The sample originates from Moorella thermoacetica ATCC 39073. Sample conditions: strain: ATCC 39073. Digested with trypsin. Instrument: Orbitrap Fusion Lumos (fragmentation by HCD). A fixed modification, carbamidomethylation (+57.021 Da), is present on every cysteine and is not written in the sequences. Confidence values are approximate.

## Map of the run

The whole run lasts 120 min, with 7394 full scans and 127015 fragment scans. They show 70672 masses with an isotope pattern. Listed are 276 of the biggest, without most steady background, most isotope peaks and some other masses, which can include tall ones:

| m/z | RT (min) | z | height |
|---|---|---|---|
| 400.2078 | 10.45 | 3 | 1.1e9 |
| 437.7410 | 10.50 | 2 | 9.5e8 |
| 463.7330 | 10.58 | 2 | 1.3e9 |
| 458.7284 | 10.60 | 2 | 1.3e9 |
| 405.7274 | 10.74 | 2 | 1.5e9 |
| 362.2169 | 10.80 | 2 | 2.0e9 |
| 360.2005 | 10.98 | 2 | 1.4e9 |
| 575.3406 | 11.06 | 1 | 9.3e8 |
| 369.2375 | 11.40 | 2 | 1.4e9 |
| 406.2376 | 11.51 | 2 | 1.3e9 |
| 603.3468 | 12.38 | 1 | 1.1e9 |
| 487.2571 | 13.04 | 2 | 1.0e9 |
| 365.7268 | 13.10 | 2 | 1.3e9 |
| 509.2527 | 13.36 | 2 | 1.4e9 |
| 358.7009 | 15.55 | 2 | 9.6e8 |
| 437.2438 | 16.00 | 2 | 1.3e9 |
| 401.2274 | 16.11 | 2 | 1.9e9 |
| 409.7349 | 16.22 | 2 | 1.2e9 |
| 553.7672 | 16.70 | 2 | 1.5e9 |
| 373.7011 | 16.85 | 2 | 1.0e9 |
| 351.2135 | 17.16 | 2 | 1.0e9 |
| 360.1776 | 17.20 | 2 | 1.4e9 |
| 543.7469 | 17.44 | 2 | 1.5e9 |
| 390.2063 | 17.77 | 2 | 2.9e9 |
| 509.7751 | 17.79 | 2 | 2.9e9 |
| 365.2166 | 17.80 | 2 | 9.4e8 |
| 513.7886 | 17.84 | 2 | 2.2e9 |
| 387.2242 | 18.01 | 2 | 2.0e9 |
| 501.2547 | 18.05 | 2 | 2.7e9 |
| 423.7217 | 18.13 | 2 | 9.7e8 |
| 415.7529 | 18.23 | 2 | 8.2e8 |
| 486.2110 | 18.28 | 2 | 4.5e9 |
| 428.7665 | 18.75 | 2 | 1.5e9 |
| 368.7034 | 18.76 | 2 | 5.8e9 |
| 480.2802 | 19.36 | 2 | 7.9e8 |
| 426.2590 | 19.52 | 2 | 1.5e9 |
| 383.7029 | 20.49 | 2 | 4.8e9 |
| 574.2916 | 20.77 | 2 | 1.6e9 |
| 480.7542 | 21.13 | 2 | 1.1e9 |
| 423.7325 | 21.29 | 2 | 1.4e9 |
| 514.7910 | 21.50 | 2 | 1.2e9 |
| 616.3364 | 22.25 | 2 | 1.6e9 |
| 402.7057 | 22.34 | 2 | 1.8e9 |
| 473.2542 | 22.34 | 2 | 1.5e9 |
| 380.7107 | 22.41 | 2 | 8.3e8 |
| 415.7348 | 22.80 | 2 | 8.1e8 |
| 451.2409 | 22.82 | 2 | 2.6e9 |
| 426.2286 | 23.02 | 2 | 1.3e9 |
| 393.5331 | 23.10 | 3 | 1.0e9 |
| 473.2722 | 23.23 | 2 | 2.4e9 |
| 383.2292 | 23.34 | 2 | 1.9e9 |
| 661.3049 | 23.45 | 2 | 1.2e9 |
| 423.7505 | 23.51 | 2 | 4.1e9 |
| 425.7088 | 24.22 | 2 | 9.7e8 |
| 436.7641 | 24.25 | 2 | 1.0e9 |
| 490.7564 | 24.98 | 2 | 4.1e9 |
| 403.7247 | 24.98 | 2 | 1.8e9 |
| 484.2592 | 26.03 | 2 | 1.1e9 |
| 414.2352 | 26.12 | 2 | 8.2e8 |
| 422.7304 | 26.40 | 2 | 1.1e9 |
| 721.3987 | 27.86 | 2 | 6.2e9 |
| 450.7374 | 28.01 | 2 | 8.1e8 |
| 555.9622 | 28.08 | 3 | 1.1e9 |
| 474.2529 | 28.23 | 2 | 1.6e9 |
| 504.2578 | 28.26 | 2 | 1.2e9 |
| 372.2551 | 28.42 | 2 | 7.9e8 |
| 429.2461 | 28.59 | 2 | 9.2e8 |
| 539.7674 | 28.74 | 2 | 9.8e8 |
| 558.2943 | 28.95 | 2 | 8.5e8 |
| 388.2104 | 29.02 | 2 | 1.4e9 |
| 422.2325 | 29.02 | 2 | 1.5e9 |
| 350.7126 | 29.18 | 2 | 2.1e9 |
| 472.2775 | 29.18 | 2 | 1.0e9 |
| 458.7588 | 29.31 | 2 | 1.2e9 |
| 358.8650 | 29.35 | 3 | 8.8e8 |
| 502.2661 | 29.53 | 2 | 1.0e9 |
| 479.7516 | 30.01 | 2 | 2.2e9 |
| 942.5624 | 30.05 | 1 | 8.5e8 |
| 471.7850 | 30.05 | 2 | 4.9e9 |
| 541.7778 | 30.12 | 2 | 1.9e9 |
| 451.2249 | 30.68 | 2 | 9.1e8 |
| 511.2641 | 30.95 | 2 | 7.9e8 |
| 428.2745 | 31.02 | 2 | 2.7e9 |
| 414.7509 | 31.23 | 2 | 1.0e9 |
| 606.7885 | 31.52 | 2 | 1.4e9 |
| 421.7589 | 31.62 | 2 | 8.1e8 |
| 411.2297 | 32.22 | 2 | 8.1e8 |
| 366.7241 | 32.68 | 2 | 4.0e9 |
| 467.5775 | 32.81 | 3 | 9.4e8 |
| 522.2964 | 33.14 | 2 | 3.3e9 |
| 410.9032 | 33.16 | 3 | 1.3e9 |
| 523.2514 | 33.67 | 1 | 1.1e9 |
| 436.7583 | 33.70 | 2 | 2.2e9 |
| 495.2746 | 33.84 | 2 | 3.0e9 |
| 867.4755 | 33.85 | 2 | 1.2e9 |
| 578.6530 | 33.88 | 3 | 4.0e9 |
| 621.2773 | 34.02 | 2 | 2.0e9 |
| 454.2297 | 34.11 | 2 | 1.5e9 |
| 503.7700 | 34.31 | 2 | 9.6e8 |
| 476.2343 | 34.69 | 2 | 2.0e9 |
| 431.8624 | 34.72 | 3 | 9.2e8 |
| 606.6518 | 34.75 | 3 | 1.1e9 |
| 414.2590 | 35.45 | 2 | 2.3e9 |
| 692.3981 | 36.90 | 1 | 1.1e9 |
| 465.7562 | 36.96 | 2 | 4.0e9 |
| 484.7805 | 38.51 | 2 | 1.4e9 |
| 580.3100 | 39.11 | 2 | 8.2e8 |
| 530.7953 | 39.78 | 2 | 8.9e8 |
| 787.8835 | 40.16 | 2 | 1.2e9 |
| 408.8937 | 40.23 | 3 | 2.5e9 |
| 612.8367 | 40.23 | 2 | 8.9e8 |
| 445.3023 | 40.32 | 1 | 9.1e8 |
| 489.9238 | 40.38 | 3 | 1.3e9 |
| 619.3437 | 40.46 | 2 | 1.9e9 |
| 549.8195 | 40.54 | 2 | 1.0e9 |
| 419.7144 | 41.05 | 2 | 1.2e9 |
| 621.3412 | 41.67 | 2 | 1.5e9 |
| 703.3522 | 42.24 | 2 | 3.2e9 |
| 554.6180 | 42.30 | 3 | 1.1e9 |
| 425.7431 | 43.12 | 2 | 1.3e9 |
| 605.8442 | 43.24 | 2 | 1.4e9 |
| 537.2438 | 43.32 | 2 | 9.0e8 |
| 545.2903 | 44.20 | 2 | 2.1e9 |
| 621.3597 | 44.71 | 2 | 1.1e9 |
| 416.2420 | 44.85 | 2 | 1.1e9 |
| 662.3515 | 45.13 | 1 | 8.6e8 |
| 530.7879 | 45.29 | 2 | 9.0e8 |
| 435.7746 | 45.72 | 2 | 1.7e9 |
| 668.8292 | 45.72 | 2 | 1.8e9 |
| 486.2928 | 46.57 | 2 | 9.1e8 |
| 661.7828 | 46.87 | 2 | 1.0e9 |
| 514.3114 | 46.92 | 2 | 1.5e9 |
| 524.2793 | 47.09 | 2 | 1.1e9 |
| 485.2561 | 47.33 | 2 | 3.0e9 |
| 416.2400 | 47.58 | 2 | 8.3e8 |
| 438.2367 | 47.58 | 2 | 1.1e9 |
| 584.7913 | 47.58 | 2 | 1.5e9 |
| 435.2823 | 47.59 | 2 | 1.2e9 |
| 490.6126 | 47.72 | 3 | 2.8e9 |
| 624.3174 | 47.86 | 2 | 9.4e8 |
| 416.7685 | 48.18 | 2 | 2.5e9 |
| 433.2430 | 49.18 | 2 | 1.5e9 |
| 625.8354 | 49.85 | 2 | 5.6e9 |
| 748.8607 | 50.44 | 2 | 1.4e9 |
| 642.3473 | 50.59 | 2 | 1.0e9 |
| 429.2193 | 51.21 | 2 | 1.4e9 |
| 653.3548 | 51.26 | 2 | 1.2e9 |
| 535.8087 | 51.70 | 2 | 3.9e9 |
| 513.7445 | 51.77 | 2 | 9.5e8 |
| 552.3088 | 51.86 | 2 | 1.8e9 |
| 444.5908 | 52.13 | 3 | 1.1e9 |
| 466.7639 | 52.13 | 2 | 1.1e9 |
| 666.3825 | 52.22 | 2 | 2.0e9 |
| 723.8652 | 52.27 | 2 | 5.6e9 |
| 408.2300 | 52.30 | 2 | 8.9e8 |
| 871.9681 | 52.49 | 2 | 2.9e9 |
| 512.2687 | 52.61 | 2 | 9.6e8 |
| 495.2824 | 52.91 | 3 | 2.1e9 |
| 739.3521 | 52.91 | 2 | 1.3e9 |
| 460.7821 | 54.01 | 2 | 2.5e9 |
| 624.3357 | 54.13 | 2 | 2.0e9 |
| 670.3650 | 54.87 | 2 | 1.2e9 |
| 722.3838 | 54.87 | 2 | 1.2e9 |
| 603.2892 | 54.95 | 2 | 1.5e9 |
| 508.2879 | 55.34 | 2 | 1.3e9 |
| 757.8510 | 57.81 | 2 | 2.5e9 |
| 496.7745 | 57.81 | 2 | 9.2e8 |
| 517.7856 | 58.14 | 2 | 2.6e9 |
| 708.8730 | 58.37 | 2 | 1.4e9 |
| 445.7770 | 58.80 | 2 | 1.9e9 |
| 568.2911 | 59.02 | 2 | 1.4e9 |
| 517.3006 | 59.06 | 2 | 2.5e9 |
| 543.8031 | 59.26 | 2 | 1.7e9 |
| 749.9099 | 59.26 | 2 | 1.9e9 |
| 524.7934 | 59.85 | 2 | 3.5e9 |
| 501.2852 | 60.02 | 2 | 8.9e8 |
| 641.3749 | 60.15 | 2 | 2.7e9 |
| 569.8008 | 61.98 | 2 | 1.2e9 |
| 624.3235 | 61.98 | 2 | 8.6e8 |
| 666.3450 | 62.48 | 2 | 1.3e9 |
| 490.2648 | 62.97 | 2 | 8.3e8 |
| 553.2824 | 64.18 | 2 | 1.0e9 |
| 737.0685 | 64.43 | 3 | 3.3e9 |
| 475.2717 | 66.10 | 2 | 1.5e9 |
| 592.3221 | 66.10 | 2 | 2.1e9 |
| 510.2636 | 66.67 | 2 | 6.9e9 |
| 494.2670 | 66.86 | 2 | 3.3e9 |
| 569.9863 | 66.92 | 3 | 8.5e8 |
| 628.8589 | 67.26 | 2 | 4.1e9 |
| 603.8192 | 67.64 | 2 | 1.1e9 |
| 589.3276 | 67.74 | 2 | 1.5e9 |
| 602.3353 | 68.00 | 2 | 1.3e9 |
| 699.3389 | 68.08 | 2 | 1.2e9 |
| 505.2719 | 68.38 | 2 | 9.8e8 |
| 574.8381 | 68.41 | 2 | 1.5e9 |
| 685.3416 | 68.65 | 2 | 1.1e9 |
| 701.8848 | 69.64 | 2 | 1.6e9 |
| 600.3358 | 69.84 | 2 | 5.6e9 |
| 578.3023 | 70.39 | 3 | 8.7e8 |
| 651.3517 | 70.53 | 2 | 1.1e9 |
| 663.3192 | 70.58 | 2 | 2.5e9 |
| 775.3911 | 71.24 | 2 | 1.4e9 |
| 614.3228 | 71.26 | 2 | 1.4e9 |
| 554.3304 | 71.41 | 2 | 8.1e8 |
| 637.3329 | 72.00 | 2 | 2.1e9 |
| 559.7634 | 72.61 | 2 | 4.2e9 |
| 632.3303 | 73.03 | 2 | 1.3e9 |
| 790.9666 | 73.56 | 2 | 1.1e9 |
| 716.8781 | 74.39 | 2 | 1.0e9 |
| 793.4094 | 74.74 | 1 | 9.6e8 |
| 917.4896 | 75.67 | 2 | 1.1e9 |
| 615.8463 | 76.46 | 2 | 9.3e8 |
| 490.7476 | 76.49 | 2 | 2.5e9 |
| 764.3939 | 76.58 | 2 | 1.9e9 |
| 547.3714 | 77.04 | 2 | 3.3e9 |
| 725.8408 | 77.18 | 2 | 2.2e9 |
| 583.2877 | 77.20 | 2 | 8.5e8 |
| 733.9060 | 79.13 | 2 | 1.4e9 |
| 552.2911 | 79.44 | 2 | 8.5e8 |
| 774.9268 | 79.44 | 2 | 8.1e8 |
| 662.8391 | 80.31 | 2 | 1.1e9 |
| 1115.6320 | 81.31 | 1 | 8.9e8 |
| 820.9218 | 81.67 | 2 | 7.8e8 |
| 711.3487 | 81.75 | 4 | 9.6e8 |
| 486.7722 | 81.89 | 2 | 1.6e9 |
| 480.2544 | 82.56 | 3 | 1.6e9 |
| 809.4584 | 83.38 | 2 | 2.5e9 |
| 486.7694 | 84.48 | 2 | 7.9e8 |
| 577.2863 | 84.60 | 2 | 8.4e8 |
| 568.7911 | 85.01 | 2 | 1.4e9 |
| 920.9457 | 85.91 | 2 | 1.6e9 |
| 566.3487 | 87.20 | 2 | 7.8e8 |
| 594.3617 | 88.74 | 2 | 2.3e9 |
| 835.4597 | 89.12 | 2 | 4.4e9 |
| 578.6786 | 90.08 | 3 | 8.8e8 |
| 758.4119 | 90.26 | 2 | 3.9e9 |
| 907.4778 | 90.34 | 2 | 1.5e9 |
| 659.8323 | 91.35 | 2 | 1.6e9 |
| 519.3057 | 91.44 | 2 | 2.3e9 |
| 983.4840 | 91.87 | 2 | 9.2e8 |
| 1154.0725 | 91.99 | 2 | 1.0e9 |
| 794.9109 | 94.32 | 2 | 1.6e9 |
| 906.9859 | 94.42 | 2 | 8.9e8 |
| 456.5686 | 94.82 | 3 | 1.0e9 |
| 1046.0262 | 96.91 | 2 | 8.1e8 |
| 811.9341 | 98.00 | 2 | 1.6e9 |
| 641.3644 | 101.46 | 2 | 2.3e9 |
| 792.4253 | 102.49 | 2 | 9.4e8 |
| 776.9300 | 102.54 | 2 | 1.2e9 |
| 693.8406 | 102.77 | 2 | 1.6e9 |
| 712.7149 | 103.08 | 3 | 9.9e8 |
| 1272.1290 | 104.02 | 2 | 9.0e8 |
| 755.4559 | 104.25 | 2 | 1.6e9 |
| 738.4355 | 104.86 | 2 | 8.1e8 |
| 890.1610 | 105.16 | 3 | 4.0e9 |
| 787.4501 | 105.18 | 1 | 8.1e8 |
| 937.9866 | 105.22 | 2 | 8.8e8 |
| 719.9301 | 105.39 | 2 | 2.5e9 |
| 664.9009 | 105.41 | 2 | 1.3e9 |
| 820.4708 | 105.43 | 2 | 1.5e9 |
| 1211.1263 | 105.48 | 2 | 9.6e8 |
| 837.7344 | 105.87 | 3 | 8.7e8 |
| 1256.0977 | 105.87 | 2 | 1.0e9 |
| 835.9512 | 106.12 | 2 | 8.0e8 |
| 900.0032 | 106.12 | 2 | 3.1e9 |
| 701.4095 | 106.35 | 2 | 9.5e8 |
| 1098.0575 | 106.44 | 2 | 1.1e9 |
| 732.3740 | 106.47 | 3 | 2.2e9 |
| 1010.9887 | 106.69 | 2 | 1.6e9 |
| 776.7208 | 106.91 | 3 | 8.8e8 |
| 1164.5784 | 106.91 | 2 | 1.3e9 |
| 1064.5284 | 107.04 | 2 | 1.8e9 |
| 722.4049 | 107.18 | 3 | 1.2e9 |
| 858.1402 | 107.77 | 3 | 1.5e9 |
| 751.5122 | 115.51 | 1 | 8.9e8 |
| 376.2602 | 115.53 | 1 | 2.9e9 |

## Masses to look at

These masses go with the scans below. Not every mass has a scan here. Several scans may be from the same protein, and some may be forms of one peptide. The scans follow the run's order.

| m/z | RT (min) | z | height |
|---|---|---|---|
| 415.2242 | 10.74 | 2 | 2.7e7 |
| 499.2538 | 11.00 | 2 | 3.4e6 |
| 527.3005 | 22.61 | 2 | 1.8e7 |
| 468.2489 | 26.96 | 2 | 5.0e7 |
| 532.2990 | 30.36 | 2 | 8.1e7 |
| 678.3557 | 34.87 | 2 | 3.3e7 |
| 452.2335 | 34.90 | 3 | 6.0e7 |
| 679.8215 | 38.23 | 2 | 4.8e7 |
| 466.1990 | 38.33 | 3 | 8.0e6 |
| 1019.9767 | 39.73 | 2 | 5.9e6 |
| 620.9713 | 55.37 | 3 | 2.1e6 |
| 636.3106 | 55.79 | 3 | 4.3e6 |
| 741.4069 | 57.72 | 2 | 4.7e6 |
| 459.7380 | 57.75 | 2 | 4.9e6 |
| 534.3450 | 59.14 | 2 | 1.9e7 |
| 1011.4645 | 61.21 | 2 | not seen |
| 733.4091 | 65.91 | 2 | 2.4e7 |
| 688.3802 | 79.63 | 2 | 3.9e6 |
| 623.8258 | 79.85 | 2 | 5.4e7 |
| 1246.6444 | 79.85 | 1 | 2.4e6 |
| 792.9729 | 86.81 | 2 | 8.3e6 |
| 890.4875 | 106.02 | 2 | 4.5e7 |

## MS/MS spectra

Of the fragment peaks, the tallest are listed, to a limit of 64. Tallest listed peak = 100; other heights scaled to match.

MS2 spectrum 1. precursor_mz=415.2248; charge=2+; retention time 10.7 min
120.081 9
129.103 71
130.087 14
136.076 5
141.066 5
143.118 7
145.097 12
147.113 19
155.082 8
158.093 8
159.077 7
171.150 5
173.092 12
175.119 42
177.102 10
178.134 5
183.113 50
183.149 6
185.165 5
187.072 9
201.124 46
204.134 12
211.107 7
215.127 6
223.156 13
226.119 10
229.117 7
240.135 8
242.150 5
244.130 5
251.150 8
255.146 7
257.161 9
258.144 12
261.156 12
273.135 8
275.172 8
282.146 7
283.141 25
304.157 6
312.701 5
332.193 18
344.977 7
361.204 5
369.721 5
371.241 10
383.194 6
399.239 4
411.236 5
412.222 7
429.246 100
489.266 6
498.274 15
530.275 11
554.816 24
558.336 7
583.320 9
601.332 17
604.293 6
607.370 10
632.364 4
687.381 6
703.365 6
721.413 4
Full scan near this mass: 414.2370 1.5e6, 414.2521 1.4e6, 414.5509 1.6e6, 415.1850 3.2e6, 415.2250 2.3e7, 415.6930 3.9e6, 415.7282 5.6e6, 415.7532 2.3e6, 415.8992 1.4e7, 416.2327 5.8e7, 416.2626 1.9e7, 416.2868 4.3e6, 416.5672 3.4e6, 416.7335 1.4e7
Top candidate: EVATPGQK [85%]
Protein: Proline--tRNA ligase (proS, Q2RJN1)
Ion assignments: 429.246: y4, 129.103: y1-H2O, 201.124: a2, 283.141: internal-PGQ, 147.113: y1, 332.193: y3, 601.332: y6, 130.087: y1-NH3, 258.144: y2-NH3, 583.320: y6-H2O, 257.161: y2-H2O, 275.172: y2, 282.146: b3-H2O, 412.222: y4-NH3, 211.107: b2-H2O, 229.117: b2, 383.194: b4-H2O, 215.127: y4++, 411.236: y4-H2O

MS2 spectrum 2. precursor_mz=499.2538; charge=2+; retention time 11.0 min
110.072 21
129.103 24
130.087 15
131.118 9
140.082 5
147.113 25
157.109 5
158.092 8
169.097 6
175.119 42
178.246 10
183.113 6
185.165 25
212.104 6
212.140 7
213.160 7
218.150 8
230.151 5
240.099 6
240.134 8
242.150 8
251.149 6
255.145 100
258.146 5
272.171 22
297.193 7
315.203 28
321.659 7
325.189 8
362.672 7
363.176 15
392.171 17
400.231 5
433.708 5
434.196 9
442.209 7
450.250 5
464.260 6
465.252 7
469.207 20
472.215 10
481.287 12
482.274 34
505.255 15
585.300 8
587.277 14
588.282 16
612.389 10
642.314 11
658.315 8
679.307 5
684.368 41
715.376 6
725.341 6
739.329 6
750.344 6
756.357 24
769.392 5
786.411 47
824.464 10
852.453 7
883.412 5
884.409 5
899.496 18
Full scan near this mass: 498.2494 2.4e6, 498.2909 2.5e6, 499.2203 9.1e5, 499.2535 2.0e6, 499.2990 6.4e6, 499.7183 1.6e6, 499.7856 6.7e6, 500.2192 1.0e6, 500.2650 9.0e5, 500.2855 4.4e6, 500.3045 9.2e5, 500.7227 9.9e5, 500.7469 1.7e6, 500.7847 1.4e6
Top candidate: LQNHLGCR [99%]
Protein: Proline--tRNA ligase (proS, Q2RJN1)
Ion assignments: 175.119: y1, 756.357: y6, 110.072: imm. H, 392.171: y3, 505.255: y4, 642.314: y5, 434.196: y7-NH3++, 158.092: y1-NH3, 242.150: b2, 321.659: y5++, 739.329: y6-NH3, 884.409: y7, 157.109: y1-H2O
Likely co-fragmented peptide: VLAERDPAK, 2+, precursor 499.79. Ions: 147.113: y1, 213.160: b2, 218.150: y2, 315.203: y3, 684.368: b6, 715.376: y6, 786.411: y7, 852.453: b8, 899.496: y8

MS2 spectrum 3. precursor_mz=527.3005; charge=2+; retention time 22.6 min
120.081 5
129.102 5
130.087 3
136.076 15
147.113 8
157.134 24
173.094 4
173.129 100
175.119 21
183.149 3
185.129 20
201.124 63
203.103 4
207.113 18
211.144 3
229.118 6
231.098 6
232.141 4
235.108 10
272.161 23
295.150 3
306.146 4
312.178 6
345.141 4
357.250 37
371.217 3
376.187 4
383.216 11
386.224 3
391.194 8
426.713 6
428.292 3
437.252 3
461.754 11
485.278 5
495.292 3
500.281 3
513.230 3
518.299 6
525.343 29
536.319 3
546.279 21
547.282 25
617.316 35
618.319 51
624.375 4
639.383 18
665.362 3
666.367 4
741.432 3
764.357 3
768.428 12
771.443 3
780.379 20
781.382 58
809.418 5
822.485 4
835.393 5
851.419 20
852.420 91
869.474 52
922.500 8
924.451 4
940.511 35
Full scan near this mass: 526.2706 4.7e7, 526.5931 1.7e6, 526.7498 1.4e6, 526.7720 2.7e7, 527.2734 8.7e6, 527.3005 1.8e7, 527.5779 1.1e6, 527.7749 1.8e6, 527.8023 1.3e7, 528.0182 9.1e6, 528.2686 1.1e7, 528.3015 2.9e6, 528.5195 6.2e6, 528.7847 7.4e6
Top candidate: IATENPAPLK [99%]
Protein: Proline--tRNA ligase (proS, Q2RJN1)
Ion assignments: 869.474: y8, 357.250: y3, 940.511: y9, 525.343: y5, 157.134: a2, 185.129: b2, 639.383: y6, 768.428: y7, 461.754: y9-H2O++, 922.500: y9-H2O, 147.113: y1, 518.299: precursor-H2O++, 129.102: y1-H2O, 345.141: internal-TEN, 130.087: y1-NH3

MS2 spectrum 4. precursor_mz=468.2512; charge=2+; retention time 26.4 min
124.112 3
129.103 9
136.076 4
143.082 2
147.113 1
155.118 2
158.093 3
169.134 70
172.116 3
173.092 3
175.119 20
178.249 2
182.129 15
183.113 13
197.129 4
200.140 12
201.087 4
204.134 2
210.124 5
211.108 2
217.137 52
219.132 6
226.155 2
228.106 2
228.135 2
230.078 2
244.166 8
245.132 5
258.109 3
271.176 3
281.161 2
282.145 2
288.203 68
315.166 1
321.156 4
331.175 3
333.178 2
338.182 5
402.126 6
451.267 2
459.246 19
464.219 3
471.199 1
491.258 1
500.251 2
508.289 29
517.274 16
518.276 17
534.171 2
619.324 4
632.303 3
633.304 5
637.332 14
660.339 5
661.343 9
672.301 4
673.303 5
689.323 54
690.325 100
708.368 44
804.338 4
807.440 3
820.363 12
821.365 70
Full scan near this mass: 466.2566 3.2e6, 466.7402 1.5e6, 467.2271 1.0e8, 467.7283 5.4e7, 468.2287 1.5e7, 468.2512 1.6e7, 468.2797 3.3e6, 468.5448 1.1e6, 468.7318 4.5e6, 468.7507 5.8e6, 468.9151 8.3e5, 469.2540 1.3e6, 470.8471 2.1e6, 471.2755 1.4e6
Top candidate: QVAEGLYR [99%]
Protein: Proline--tRNA ligase (proS, Q2RJN1)
Ion assignments: 708.368: y6, 508.289: y4, 175.119: y1, 459.246: precursor-H2O++, 637.332: y5, 200.140: a2, 210.124: b2-H2O, 338.182: y2, 619.324: y5-H2O, 321.156: y2-NH3, 136.076: imm. Y, 271.176: a3, 807.440: y7, 258.109: internal-AEG, 158.093: y1-NH3, 282.145: b3-NH3, 228.135: b2, 451.267: y3, 211.108: b2-NH3, 281.161: b3-H2O, 491.258: y4-NH3
Likely co-fragmented peptide: IMGDNDIR, 2+, precursor 467.23. Ions: 245.132: b2, 288.203: y2, 517.274: y4, 632.303: y5, 689.323: y6, 820.363: y7

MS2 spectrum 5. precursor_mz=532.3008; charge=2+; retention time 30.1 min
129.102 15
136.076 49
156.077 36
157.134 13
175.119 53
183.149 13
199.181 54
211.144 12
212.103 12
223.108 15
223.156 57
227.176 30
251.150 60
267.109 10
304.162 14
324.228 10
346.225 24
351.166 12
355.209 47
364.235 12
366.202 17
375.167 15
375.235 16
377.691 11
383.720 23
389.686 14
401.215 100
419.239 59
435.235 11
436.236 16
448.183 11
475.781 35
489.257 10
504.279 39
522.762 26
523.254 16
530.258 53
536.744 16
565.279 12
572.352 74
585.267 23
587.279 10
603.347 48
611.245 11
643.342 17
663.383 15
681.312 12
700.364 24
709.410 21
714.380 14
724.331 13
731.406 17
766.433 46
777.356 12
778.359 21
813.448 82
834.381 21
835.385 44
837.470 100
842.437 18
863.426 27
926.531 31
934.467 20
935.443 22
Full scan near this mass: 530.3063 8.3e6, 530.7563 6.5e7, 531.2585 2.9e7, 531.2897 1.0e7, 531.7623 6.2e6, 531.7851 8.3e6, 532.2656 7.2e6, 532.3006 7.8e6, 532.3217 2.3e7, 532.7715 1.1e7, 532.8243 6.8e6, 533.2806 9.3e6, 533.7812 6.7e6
Top candidate: HLLLADPER [99%]
Protein: Proline--tRNA ligase (proS, Q2RJN1)
Ion assignments: 401.215: y3, 813.448: y7, 251.150: b2, 223.156: a2, 175.119: y1, 926.531: y8, 346.225: b3-H2O, 700.364: y6, 436.236: b8-H2O++, 663.383: b6, 304.162: y2, 364.235: b3, 587.279: y5

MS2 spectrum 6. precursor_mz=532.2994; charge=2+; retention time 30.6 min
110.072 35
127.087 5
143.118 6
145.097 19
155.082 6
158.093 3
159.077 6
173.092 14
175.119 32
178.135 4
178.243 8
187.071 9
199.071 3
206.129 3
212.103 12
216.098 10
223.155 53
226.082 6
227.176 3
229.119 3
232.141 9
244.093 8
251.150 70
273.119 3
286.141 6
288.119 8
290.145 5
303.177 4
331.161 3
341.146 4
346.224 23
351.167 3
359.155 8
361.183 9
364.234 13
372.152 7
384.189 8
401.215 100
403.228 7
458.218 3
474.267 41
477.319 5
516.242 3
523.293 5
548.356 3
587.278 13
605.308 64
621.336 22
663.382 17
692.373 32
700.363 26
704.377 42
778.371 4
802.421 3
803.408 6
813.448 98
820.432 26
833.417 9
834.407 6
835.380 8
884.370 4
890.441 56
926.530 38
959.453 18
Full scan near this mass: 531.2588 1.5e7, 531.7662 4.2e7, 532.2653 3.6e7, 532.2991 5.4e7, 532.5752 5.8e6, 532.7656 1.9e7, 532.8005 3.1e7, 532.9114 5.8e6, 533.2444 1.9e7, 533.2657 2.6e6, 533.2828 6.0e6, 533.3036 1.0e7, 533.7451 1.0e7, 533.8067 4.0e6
Same precursor as scan 5 and at about the same time. The peaks in common include that scan's b3, b6, y1, y3, y5, y6, y7 and y8.
Top candidate: HLLLADPER [99%]
Protein: Proline--tRNA ligase (proS, Q2RJN1)
Ion assignments: 401.215: y3, 813.448: y7, 251.150: b2, 223.155: a2, 926.530: y8, 110.072: imm. H, 175.119: y1, 700.363: y6, 346.224: b3-H2O, 663.382: b6, 587.278: y5, 364.234: b3, 187.071: internal-AD, 384.189: y3-NH3, 159.077: internal-AD-CO, 477.319: b4, 523.293: precursor-H2O++, 158.093: y1-NH3, 516.242: y4, 548.356: b5, 227.176: internal-LL
Likely co-fragmented peptide: ATGEVMAIDR, 2+, precursor 531.77. Ions: 173.092: b2, 290.145: y2, 359.155: b4, 403.228: y3, 474.267: y4, 605.308: y5, 704.377: y6, 833.417: y7, 890.441: y8

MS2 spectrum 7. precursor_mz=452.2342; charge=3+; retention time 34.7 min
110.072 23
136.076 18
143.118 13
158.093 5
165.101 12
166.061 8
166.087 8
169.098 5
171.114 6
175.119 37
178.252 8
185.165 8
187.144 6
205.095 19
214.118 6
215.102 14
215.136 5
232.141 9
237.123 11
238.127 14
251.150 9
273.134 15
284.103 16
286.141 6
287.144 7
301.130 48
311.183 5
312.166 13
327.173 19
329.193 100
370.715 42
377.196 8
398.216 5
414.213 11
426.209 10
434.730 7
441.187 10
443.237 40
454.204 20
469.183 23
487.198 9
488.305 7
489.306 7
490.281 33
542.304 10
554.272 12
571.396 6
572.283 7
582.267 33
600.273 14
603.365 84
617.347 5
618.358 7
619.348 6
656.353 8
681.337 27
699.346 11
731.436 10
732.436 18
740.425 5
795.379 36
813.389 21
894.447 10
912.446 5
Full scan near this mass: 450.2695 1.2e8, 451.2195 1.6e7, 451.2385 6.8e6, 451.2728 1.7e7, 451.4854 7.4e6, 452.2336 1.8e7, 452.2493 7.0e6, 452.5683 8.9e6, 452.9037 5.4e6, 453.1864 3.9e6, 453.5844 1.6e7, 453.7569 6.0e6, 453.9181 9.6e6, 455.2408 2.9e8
Top candidate: EGYHLVNVNPGR [99%]
Protein: Proline--tRNA ligase (proS, Q2RJN1)
Ion assignments: 329.193: y3, 443.237: y4, 175.119: y1, 795.379: b7-H2O, 582.267: b5-H2O, 681.337: b6-H2O, 469.183: b4-H2O, 110.072: imm. H, 813.389: b7, 136.076: imm. Y, 600.273: b5, 312.166: y3-NH3, 165.101: y3++, 699.346: b6, 542.304: y5, 426.209: y4-NH3, 894.447: b8-H2O, 232.141: y2, 251.150: internal-HL, 487.198: b4, 656.353: y6, 572.283: a5, 214.118: internal-VN, 311.183: y3-H2O, 158.093: y1-NH3
Likely co-fragmented peptide: YHLLAMR, 2+, precursor 452.25. Ions: 301.130: b2, 377.196: y3, 414.213: b3, 490.281: y4, 603.365: y5, 740.425: y6

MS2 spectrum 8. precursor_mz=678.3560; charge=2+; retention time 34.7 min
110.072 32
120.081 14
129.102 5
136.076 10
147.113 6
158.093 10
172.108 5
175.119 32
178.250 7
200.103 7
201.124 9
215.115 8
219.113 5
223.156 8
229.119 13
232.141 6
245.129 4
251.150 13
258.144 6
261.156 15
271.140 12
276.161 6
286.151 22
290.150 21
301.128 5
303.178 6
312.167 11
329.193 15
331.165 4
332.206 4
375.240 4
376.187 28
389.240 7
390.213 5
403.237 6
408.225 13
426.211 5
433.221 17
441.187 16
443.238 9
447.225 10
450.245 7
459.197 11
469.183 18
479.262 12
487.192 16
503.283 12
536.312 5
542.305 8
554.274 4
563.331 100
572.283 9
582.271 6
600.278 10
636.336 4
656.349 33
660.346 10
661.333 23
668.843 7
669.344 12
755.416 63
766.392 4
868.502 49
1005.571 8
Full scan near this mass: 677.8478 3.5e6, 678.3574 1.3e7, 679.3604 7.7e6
Top candidate: EGYHLVNVNPGR at M+1 [90%]
Protein: Proline--tRNA ligase (proS, Q2RJN1)
Ion assignments: 755.416: y7, 868.502: y8, 656.349: y6, 110.072: imm. H, 175.119: y1, 469.183: b4-H2O, 487.192: b4, 329.193: y3, 251.150: internal-HL, 503.283: y9++, 669.344: precursor-H2O++ iso1, 459.197: a4, 312.167: y3-NH3, 158.093: y1-NH3, 600.278: b5, 136.076: imm. Y, 572.283: a5, 443.238: y4, 215.115: y2-NH3, 223.156: internal-HL-CO, 542.305: y5, 668.843: precursor-H2O++, 582.271: b5-H2O, 232.141: y2, 426.211: y4-NH3, 301.128: internal-YH

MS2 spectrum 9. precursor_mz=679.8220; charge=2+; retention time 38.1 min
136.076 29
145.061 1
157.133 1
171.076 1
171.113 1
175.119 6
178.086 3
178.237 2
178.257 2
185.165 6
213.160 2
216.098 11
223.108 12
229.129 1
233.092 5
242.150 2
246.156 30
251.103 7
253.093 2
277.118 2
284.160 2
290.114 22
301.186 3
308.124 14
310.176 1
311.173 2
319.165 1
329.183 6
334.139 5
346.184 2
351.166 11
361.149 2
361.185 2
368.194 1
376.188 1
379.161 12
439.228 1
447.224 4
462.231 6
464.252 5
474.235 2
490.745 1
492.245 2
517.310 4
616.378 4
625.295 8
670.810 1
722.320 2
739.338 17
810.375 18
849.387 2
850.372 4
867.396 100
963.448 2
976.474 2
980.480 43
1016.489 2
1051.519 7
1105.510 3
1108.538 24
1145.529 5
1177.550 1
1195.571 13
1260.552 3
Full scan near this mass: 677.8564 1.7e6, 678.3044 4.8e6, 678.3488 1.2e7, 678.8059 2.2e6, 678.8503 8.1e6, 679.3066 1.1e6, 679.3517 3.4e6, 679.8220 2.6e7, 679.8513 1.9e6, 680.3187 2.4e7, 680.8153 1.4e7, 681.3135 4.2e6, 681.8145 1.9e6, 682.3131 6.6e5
Top candidate: YSGALGANYTDAR [99%]
Protein: Proline--tRNA ligase (proS, Q2RJN1)
Ion assignments: 867.396: y8, 980.480: y9, 246.156: y2, 136.076: imm. Y, 1108.538: y11, 290.114: b3-H2O, 810.375: y7, 739.338: y6, 308.124: b3, 1195.571: y12, 223.108: a2, 379.161: b4, 351.166: a4, 216.098: internal-SGA, 625.295: y5, 1051.519: y10, 251.103: b2, 462.231: y4, 329.183: internal-SGAL, 175.119: y1, 464.252: a5, 233.092: b2-H2O, 850.372: y8-NH3, 242.150: internal-GAL, 492.245: b5, 361.185: y3, 474.235: b5-H2O, 361.149: b4-H2O, 849.387: y8-H2O, 963.448: y9-NH3, 145.061: internal-SG, 670.810: precursor-H2O++, 1177.550: y12-H2O, 171.113: internal-LG, 490.745: y9++, 229.129: y2-NH3

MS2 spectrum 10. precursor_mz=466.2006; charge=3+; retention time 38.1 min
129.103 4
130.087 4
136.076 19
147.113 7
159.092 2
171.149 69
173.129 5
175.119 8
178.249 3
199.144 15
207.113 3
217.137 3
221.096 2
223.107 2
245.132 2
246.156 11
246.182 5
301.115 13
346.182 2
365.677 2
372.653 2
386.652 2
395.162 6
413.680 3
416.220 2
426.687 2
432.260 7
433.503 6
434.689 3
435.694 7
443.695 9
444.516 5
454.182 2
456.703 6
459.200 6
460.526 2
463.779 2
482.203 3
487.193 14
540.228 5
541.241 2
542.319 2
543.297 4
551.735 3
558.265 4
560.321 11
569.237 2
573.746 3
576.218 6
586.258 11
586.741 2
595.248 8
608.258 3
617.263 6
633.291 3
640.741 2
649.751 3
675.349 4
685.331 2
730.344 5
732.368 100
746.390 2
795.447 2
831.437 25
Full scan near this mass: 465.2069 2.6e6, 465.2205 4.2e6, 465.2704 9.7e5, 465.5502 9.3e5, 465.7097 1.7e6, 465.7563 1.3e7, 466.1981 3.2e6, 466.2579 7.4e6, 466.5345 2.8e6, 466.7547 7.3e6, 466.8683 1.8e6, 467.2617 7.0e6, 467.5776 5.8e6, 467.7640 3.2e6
Top candidate: no confident match

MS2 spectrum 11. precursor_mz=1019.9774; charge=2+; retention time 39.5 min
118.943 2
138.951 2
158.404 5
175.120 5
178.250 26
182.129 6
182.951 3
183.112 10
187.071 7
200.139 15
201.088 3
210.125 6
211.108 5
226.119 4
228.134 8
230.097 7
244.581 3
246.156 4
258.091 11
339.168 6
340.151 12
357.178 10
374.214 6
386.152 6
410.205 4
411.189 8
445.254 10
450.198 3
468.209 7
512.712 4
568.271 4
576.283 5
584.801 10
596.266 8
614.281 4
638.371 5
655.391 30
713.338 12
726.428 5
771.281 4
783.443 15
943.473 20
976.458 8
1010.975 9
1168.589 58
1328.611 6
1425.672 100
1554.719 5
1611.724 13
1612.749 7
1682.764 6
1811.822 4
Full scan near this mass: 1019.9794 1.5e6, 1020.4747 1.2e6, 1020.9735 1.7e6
Top candidate: QVEAGEPCPQCGAPLAQAR [99%]
Protein: Proline--tRNA ligase (proS, Q2RJN1)
Ion assignments: 1425.672: y13, 1168.589: y11, 655.391: y6, 943.473: y9, 783.443: y8, 200.139: a2, 1611.724: y15, 713.338: y13++, 340.151: b3-NH3, 258.091: internal-PC, 357.178: b3, 584.801: y11++, 445.254: y4, 1010.975: precursor-H2O++, 596.266: b6-H2O, 228.134: b2, 411.189: b4-NH3, 468.209: b5-NH3, 187.071: internal-GE, 230.097: internal-PC-CO, 1328.611: y12, 339.168: b3-H2O, 386.152: internal-CPQ, 210.125: b2-H2O, 374.214: y3, 1682.764: y16, 1554.719: y14, 175.120: y1, 211.108: b2-NH3, 726.428: y7, 576.283: y11-NH3++, 638.371: y6-NH3, 226.119: internal-PQ, 614.281: b6, 1811.822: y17, 246.156: y2, 410.205: b4-H2O, 201.088: internal-EA

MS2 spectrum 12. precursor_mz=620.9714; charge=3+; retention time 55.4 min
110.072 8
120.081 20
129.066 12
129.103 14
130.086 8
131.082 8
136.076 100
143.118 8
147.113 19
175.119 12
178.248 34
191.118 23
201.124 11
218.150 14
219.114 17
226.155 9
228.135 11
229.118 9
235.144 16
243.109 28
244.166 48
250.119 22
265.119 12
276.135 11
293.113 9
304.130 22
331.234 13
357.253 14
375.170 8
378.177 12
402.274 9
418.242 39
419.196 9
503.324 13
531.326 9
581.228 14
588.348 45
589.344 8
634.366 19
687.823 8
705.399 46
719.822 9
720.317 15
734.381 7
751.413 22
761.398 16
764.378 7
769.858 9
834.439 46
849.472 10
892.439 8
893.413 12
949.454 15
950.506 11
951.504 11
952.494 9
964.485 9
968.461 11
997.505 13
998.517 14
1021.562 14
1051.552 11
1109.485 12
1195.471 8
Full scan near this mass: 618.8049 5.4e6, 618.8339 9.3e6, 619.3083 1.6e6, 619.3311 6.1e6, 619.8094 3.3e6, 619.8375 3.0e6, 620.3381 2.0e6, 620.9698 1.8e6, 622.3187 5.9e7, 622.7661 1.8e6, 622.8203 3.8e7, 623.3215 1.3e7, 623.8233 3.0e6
Top candidate: GQEHPIVMGCYGIGVSR at M+1 [99%]
Protein: Proline--tRNA ligase (proS, Q2RJN1)
Ion assignments: 136.076: imm. Y, 588.348: y6, 418.242: y4, 751.413: y7, 761.398: b7, 949.454: b9, 1109.485: b10, 175.119: y1, 968.461: y9, 228.135: internal-GIG, 531.326: y5, 892.439: b8, 110.072: imm. H, 734.381: y7-NH3, 764.378: y14-H2O++

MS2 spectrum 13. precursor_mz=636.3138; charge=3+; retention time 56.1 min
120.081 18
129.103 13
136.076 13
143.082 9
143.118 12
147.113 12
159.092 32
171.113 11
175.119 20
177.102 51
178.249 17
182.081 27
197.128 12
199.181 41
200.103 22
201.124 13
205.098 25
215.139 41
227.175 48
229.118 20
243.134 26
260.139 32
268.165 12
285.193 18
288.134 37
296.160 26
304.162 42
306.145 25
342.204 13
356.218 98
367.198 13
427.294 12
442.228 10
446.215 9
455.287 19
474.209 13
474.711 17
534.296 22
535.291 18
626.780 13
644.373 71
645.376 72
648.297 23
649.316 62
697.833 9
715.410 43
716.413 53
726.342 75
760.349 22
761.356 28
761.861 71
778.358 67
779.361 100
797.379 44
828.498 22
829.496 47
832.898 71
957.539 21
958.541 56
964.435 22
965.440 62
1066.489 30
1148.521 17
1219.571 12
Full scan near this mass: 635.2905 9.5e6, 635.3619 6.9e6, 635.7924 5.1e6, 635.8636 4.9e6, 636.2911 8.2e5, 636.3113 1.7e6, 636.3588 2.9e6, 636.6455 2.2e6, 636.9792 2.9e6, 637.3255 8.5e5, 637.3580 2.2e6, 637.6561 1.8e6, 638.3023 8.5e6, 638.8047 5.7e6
Top candidate: ELAAAGVEVVYDDRDER [90%]
Protein: Proline--tRNA ligase (proS, Q2RJN1)
Ion assignments: 726.342: y12++, 832.898: y15++, 761.861: y13++, 797.379: y14++, 304.162: y2, 215.139: a2, 243.134: b2, 296.160: b3-H2O, 648.297: y10++, 175.119: y1, 367.198: b4-H2O, 136.076: imm. Y, 697.833: y11++
Likely co-fragmented peptide: AAGLELAPTGTLR, 2+, precursor 635.36. Ions: 143.082: b2, 200.103: b3, 442.228: b5, 644.373: y6, 715.410: y7, 828.498: y8, 957.539: y9

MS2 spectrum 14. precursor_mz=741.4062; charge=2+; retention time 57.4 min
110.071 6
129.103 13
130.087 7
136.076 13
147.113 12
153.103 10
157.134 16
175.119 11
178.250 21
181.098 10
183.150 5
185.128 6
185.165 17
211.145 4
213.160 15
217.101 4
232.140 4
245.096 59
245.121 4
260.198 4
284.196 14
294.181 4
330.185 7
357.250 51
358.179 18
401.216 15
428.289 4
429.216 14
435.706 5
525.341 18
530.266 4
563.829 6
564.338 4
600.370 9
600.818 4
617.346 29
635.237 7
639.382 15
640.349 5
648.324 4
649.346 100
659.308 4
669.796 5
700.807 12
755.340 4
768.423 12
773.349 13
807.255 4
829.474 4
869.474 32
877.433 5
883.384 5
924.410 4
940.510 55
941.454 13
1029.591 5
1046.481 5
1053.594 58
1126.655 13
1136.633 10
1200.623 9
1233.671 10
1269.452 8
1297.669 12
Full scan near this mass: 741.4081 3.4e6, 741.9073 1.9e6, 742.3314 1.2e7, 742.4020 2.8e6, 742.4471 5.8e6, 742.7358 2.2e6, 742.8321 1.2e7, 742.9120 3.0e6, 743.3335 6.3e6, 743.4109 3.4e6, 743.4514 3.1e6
Against scan 3, this peptide measures about 428.21 Da heavier. Recurring here: that scan's y1, y3, y5, y6, y7, y8 and y9.
Top candidate: ALPM(+15.99)IATENPAPLK [99%]
Protein: Proline--tRNA ligase (proS, Q2RJN1)
Ion assignments: 649.346: y12++, 245.096: internal-PM(+15.99), 1053.594: y10, 940.510: y9, 357.250: y3, 869.474: y8, 617.346: y12-CH4SO++, 525.341: y5, 358.179: internal-LPM(+15.99), 157.134: a2, 639.382: y6, 429.216: b4, 129.103: y1-H2O, 147.113: y1, 768.423: y7, 1297.669: y12, 1136.633: y11-CH4SO, 1200.623: y11, 130.087: y1-NH3, 185.128: b2, 183.150: internal-LP-CO, 217.101: internal-PM(+15.99)-CO, 530.266: internal-PM(+15.99)IAT, 600.818: y11++, 260.198: y2, 659.308: internal-PM(+15.99)IATE, 211.145: internal-LP, 428.289: y4

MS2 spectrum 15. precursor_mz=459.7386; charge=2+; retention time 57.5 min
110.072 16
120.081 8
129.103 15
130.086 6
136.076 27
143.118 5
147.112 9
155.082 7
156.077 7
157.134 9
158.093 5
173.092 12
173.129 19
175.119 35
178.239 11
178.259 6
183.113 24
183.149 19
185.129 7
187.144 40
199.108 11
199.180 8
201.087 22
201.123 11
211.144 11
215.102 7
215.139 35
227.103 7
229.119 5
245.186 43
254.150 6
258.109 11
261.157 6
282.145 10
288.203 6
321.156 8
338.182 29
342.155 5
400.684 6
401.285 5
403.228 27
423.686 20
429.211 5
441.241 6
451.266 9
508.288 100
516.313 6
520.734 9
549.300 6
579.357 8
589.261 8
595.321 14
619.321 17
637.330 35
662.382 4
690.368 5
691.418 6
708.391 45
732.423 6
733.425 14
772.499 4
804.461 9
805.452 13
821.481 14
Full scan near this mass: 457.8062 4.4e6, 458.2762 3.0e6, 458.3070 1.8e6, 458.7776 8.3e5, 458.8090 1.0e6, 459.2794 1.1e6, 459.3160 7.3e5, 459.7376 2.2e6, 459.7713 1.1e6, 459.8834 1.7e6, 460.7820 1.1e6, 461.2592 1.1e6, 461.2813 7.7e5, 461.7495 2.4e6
Against scan 4, the neutral mass is about 17.03 Da lighter. Shared peaks include scan 4's y1, y2, y3, y4 and y5.
Top candidate: (-17.03)-QVAEGLYR [99%]
Protein: Proline--tRNA ligase (proS, Q2RJN1)
Ion assignments: 508.288: y4, 637.330: y5, 175.119: y1, 338.182: y2, 136.076: imm. Y, 183.113: a2, 619.321: y5-H2O, 258.109: internal-AEG, 282.145: b3, 451.266: y3, 321.156: y2-NH3, 254.150: a3, 158.093: y1-NH3

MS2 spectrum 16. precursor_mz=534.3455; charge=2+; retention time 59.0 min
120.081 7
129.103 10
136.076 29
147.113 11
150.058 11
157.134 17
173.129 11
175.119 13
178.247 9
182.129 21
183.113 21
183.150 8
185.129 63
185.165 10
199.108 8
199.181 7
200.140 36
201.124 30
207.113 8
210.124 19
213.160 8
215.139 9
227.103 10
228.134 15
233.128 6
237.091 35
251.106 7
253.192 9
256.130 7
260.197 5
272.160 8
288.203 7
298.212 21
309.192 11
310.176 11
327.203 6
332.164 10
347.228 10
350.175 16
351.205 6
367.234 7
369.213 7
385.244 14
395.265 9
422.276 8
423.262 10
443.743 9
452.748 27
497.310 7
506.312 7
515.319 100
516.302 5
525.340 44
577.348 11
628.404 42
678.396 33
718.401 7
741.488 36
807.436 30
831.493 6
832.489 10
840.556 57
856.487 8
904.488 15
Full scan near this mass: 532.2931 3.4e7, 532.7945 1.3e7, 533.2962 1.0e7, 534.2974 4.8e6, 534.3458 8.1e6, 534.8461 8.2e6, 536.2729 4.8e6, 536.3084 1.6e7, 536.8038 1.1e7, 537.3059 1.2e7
Top candidate: QVVIIPASLK [99%]
Protein: Proline--tRNA ligase (proS, Q2RJN1)
Ion assignments: 515.319: y5, 840.556: y8, 525.340: precursor-H2O++, 628.404: y6, 200.140: a2, 741.488: y7, 210.124: b2-H2O, 228.134: b2, 309.192: b3-H2O, 147.113: y1, 310.176: b3-NH3, 129.103: y1-H2O, 423.262: b4-NH3, 347.228: y3, 395.265: internal-IIPA, 272.160: internal-ASL, 422.276: b4-H2O, 369.213: internal-IPAS, 497.310: y5-H2O, 256.130: internal-PAS, 327.203: b3, 260.197: y2

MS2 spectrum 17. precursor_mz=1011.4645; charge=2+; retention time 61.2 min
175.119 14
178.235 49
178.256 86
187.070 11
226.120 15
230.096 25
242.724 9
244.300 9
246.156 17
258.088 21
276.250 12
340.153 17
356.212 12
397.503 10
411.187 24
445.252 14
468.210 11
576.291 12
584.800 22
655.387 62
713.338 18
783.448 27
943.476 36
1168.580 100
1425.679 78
Compared with scan 11, the neutral mass is about 17.03 Da lighter. Shared peaks include scan 11's y4, y6, y8, y9, y11, y11++, y13 and y13++. Shifted by that mass: that scan's b3 to 340.153.
Top candidate: (-17.03)-QVEAGEPCPQCGAPLAQAR [99%]
Protein: Proline--tRNA ligase (proS, Q2RJN1)
Ion assignments: 1168.580: y11, 1425.679: y13, 655.387: y6, 943.476: y9, 783.448: y8, 411.187: b4, 584.800: y11++, 713.338: y13++, 340.153: b3, 246.156: y2, 226.120: internal-PQ, 175.119: y1, 445.252: y4, 576.291: y11-NH3++, 468.210: b5, 187.070: internal-GE

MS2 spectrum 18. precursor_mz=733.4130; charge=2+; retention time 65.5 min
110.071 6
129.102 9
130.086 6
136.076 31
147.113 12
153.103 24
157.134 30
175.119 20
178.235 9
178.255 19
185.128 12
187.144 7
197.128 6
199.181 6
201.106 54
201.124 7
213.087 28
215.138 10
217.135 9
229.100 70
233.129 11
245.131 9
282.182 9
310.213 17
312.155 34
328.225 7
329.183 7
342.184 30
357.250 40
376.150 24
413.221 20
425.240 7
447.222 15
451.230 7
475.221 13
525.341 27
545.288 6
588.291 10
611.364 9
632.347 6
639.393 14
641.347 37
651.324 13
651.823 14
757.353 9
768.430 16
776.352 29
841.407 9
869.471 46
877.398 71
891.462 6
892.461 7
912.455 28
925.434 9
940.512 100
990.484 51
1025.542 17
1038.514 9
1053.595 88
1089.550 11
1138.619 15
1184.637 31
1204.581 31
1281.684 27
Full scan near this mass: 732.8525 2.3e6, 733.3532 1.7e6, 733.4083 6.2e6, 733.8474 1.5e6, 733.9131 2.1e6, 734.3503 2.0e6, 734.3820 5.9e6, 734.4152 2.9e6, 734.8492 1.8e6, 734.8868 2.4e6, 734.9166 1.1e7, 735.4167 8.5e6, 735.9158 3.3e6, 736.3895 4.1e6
Against scan 14, this peptide measures about 15.99 Da lighter. Shared peaks include scan 14's b2, y1, y3, y5, y7, y8, y9 and y10. Moved by the same mass, divided by the ion's charge: that scan's b4 to 413.221, y11 to 1184.637, y12 to 1281.684, y12++ to 641.347.
Top candidate: ALPMIATENPAPLK [90%]
Protein: Proline--tRNA ligase (proS, Q2RJN1)
Ion assignments: 940.512: y9, 1053.595: y10, 869.471: y8, 357.250: y3, 641.347: y12++, 1184.637: y11, 157.134: a2, 342.184: internal-LPM, 525.341: y5, 1281.684: y12, 413.221: b4, 768.430: y7, 185.128: b2, 147.113: y1, 282.182: b3, 129.102: y1-H2O, 632.347: y12-H2O++, 130.086: y1-NH3

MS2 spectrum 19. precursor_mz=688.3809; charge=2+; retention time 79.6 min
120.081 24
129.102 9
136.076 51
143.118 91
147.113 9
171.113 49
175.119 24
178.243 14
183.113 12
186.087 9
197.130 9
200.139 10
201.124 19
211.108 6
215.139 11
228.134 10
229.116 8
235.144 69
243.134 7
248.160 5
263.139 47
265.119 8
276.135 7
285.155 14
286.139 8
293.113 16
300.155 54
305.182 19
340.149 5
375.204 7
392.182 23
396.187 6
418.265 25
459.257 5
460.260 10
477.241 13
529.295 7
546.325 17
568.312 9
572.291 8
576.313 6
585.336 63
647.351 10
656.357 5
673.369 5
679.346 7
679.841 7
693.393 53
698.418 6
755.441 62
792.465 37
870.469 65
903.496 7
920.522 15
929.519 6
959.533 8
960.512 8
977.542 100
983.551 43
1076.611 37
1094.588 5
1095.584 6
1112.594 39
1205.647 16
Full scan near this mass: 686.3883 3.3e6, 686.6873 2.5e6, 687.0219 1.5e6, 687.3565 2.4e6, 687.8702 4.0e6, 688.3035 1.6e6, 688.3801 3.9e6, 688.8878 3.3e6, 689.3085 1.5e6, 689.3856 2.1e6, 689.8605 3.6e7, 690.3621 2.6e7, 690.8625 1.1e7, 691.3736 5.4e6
Top candidate: GIEVGQVFQLGTK [99%]
Protein: Proline--tRNA ligase (proS, Q2RJN1)
Ion assignments: 977.542: y9, 143.118: a2, 300.155: b3, 693.393: y6, 171.113: b2, 1076.611: y10, 792.465: y7, 418.265: y4, 120.081: imm. F, 201.124: internal-EV-CO, 305.182: y3, 546.325: y5, 1205.647: y11, 920.522: y8, 285.155: internal-VGQ, 215.139: internal-IE-CO, 228.134: internal-QV, 200.139: internal-QV-CO, 186.087: internal-GQ, 147.113: y1, 129.102: y1-H2O, 959.533: y9-H2O, 229.116: internal-EV, 286.139: internal-EVG, 960.512: y9-NH3, 243.134: internal-IE, 276.135: internal-FQ, 529.295: y5-NH3, 903.496: y8-NH3, 375.204: internal-QVF, 211.108: internal-EV-H2O, 248.160: y2
Likely co-fragmented peptide: VYEIDGLPALER, 2+, precursor 687.87. Ions: 175.119: y1, 263.139: b2, 392.182: b3, 585.336: y5, 698.418: y6, 755.441: y7, 870.469: y8, 983.551: y9, 1112.594: y10

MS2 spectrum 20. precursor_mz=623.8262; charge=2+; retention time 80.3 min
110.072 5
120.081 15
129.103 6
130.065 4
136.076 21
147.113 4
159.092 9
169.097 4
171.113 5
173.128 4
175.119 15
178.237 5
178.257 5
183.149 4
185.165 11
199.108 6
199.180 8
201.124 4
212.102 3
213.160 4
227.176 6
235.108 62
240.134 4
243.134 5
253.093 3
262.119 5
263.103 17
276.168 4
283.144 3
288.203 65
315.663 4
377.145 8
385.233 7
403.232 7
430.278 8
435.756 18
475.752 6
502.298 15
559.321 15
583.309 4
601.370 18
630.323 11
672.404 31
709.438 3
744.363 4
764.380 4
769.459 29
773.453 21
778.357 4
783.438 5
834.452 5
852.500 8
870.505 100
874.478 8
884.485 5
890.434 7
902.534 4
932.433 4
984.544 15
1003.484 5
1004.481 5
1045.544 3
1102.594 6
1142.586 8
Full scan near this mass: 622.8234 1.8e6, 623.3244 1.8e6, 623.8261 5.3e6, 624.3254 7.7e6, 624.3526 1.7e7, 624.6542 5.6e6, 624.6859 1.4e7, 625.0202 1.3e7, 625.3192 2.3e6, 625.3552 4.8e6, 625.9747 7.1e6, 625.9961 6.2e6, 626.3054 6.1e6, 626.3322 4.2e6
Top candidate: DFNPTAVVDIR [99%]
Protein: Proline--tRNA ligase (proS, Q2RJN1)
Ion assignments: 870.505: y8, 288.203: y2, 235.108: a2, 672.404: y6, 773.453: y7, 435.756: y8++, 601.370: y5, 263.103: b2, 502.298: y4, 175.119: y1, 984.544: y9, 120.081: imm. F, 852.500: y8-H2O, 377.145: b3, 403.232: y3, 199.108: internal-PT, 171.113: internal-AV, 262.119: internal-FN, 583.309: internal-PTAVVD, 212.102: internal-NP
Likely co-fragmented peptide: IVALHDGPALDPLEAAIR, 3+, precursor 624.35. Ions: 213.160: b2, 430.278: y4, 559.321: y5, 769.459: y7, 874.478: b9, 884.485: y8, 1102.594: b11

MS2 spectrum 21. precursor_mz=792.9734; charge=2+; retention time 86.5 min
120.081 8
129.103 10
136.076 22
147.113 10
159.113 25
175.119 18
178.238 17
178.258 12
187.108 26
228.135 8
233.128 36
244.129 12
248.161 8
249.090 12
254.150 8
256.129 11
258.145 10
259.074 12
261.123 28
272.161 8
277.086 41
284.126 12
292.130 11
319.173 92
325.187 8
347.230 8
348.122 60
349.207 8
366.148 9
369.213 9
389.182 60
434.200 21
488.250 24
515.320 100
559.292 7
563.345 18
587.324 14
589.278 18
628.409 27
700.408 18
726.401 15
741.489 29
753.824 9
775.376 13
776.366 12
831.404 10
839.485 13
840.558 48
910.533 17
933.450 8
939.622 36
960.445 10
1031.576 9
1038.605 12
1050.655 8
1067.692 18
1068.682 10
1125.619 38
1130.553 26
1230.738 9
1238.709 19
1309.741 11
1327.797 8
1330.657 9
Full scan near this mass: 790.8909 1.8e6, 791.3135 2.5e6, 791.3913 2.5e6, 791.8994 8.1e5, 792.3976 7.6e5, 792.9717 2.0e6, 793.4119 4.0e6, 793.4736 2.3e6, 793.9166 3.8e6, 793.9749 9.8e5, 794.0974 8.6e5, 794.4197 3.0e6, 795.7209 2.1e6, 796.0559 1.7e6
Compared with scan 16, the neutral mass is about 517.26 Da heavier. Shared peaks include that scan's y1, y3, y5, y6, y7 and y8.
Top candidate: SVAPYQVVIIPASLK [99%]
Protein: Proline--tRNA ligase (proS, Q2RJN1)
Ion assignments: 515.320: y5, 389.182: internal-PYQ, 840.558: y8, 939.622: y9, 741.489: y7, 628.409: y6, 187.108: b2, 159.113: a2, 488.250: internal-PYQV, 136.076: imm. Y, 1238.709: b12, 1067.692: y10, 700.408: internal-PYQVVI, 587.324: internal-PYQVV, 256.129: internal-PAS, 258.145: b3, 129.103: y1-H2O, 147.113: y1, 1230.738: y11, 369.213: internal-IPAS, 254.150: internal-ASL-H2O, 347.230: y3, 1327.797: y12, 272.161: internal-ASL, 1050.655: y10-NH3

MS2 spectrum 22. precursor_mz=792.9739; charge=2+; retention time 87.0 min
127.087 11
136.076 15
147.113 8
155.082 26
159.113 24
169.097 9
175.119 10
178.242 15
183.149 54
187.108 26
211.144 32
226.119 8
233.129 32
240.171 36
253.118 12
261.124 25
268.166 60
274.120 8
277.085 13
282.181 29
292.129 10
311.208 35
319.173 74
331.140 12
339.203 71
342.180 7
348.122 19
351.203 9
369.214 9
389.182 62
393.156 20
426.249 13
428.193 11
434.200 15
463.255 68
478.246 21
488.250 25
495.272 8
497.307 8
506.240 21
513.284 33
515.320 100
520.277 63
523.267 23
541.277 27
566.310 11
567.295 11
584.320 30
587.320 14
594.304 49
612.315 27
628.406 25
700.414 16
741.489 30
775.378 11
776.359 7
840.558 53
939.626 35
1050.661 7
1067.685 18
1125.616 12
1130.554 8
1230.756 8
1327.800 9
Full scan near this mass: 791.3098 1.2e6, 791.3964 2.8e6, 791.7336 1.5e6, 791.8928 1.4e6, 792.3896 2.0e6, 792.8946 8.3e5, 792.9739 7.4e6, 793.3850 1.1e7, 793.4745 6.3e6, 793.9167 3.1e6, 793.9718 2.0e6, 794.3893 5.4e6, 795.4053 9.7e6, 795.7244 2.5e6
Same precursor as scan 21. Shared peaks include that scan's y5, y6, y7, y8, y9, y10, y11 and y12.
Top candidate: SVAPYQVVIIPASLK [99%]
Protein: Proline--tRNA ligase (proS, Q2RJN1)
Ion assignments: 515.320: y5, 389.182: internal-PYQ, 268.166: internal-VAP, 840.558: y8, 939.626: y9, 741.489: y7, 282.181: internal-IPA, 187.108: b2, 488.250: internal-PYQV, 628.406: y6, 159.113: a2, 1067.685: y10, 136.076: imm. Y, 587.320: internal-PYQVV, 369.214: internal-IPAS, 1327.800: y12, 169.097: b2-H2O, 147.113: y1, 497.307: y5-H2O, 1230.756: y11, 1050.661: y10-NH3

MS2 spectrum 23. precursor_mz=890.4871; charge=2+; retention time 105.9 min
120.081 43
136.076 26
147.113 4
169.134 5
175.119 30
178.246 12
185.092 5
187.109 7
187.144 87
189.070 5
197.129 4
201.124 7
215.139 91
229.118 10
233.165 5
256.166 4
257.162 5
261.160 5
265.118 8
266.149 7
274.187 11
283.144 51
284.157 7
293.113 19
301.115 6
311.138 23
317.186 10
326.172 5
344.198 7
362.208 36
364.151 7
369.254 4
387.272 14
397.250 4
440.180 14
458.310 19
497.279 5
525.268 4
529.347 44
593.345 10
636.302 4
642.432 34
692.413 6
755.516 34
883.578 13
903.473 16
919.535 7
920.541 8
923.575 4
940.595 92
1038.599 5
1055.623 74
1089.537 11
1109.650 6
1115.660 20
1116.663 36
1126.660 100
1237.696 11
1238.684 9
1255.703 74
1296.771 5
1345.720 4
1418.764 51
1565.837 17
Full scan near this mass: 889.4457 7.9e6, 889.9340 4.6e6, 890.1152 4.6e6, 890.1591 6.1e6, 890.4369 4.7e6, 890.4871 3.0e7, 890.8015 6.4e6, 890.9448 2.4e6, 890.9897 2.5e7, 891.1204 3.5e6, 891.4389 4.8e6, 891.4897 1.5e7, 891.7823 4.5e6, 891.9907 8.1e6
Top candidate: TLFYEADGQLIAALVR [99%]
Protein: Proline--tRNA ligase (proS, Q2RJN1)
Ion assignments: 1126.660: y11, 940.595: y9, 215.139: b2, 187.144: a2, 1055.623: y10, 1255.703: y12, 1418.764: y13, 283.144: internal-FY-CO, 529.347: y5, 120.081: imm. F, 362.208: b3, 642.432: y6, 755.516: y7, 175.119: y1, 136.076: imm. Y, 311.138: internal-FY, 458.310: y4, 293.113: internal-YE, 1565.837: y14, 387.272: y3, 440.180: internal-FYE, 883.578: y8, 1237.696: y12-H2O, 274.187: y2, 1238.684: y12-NH3, 265.118: internal-YE-CO, 364.151: internal-YEA, 344.198: b3-H2O, 301.115: internal-DGQ, 233.165: internal-LF-CO, 1038.599: y10-NH3, 497.279: a4, 261.160: internal-LF, 257.162: y2-NH3, 197.129: b2-H2O, 256.166: internal-IAA, 923.575: y9-NH3, 525.268: b4, 636.302: b5-H2O

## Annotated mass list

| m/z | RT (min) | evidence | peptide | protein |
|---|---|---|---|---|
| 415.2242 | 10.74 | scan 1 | EVATPGQK | proS |
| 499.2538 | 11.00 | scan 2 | LQNHLGCR | proS |
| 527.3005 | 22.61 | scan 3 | IATENPAPLK | proS |
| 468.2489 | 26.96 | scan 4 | QVAEGLYR | proS |
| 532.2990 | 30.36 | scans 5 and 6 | HLLLADPER | proS |
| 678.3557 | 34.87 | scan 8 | EGYHLVNVNPGR at M+1 | proS |
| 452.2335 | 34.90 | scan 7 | EGYHLVNVNPGR | proS |
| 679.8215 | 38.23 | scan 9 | YSGALGANYTDAR | proS |
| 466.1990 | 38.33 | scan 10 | unassigned | - |
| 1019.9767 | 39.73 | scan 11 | QVEAGEPCPQCGAPLAQAR | proS |
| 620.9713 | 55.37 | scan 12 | GQEHPIVMGCYGIGVSR at M+1 | proS |
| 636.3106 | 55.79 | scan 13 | ELAAAGVEVVYDDRDER | proS |
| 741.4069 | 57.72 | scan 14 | ALPM(+15.99)IATENPAPLK | proS |
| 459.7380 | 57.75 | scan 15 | (-17.03)-QVAEGLYR | proS |
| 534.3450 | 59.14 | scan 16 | QVVIIPASLK | proS |
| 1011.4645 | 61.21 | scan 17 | (-17.03)-QVEAGEPCPQCGAPLAQAR | proS |
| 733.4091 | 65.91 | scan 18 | ALPMIATENPAPLK | proS |
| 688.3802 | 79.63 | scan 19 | GIEVGQVFQLGTK | proS |
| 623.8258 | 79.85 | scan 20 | DFNPTAVVDIR | proS |
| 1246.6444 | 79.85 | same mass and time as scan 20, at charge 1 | DFNPTAVVDIR | proS |
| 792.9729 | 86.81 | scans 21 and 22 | SVAPYQVVIIPASLK | proS |
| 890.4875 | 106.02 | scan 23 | TLFYEADGQLIAALVR | proS |

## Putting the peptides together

- Scans 1, 2, 3, 4, 5, 6, 7, 8, 9, 11, 12, 13, 14, 15, 16, 17, 18, 19, 20, 21, 22 and 23: 16 peptides of Proline--tRNA ligase (proS, Q2RJN1). These scans cover residues 240-261, 280-295, 305-321, 362-446, 466-480 and 486-510 of its 573 residues.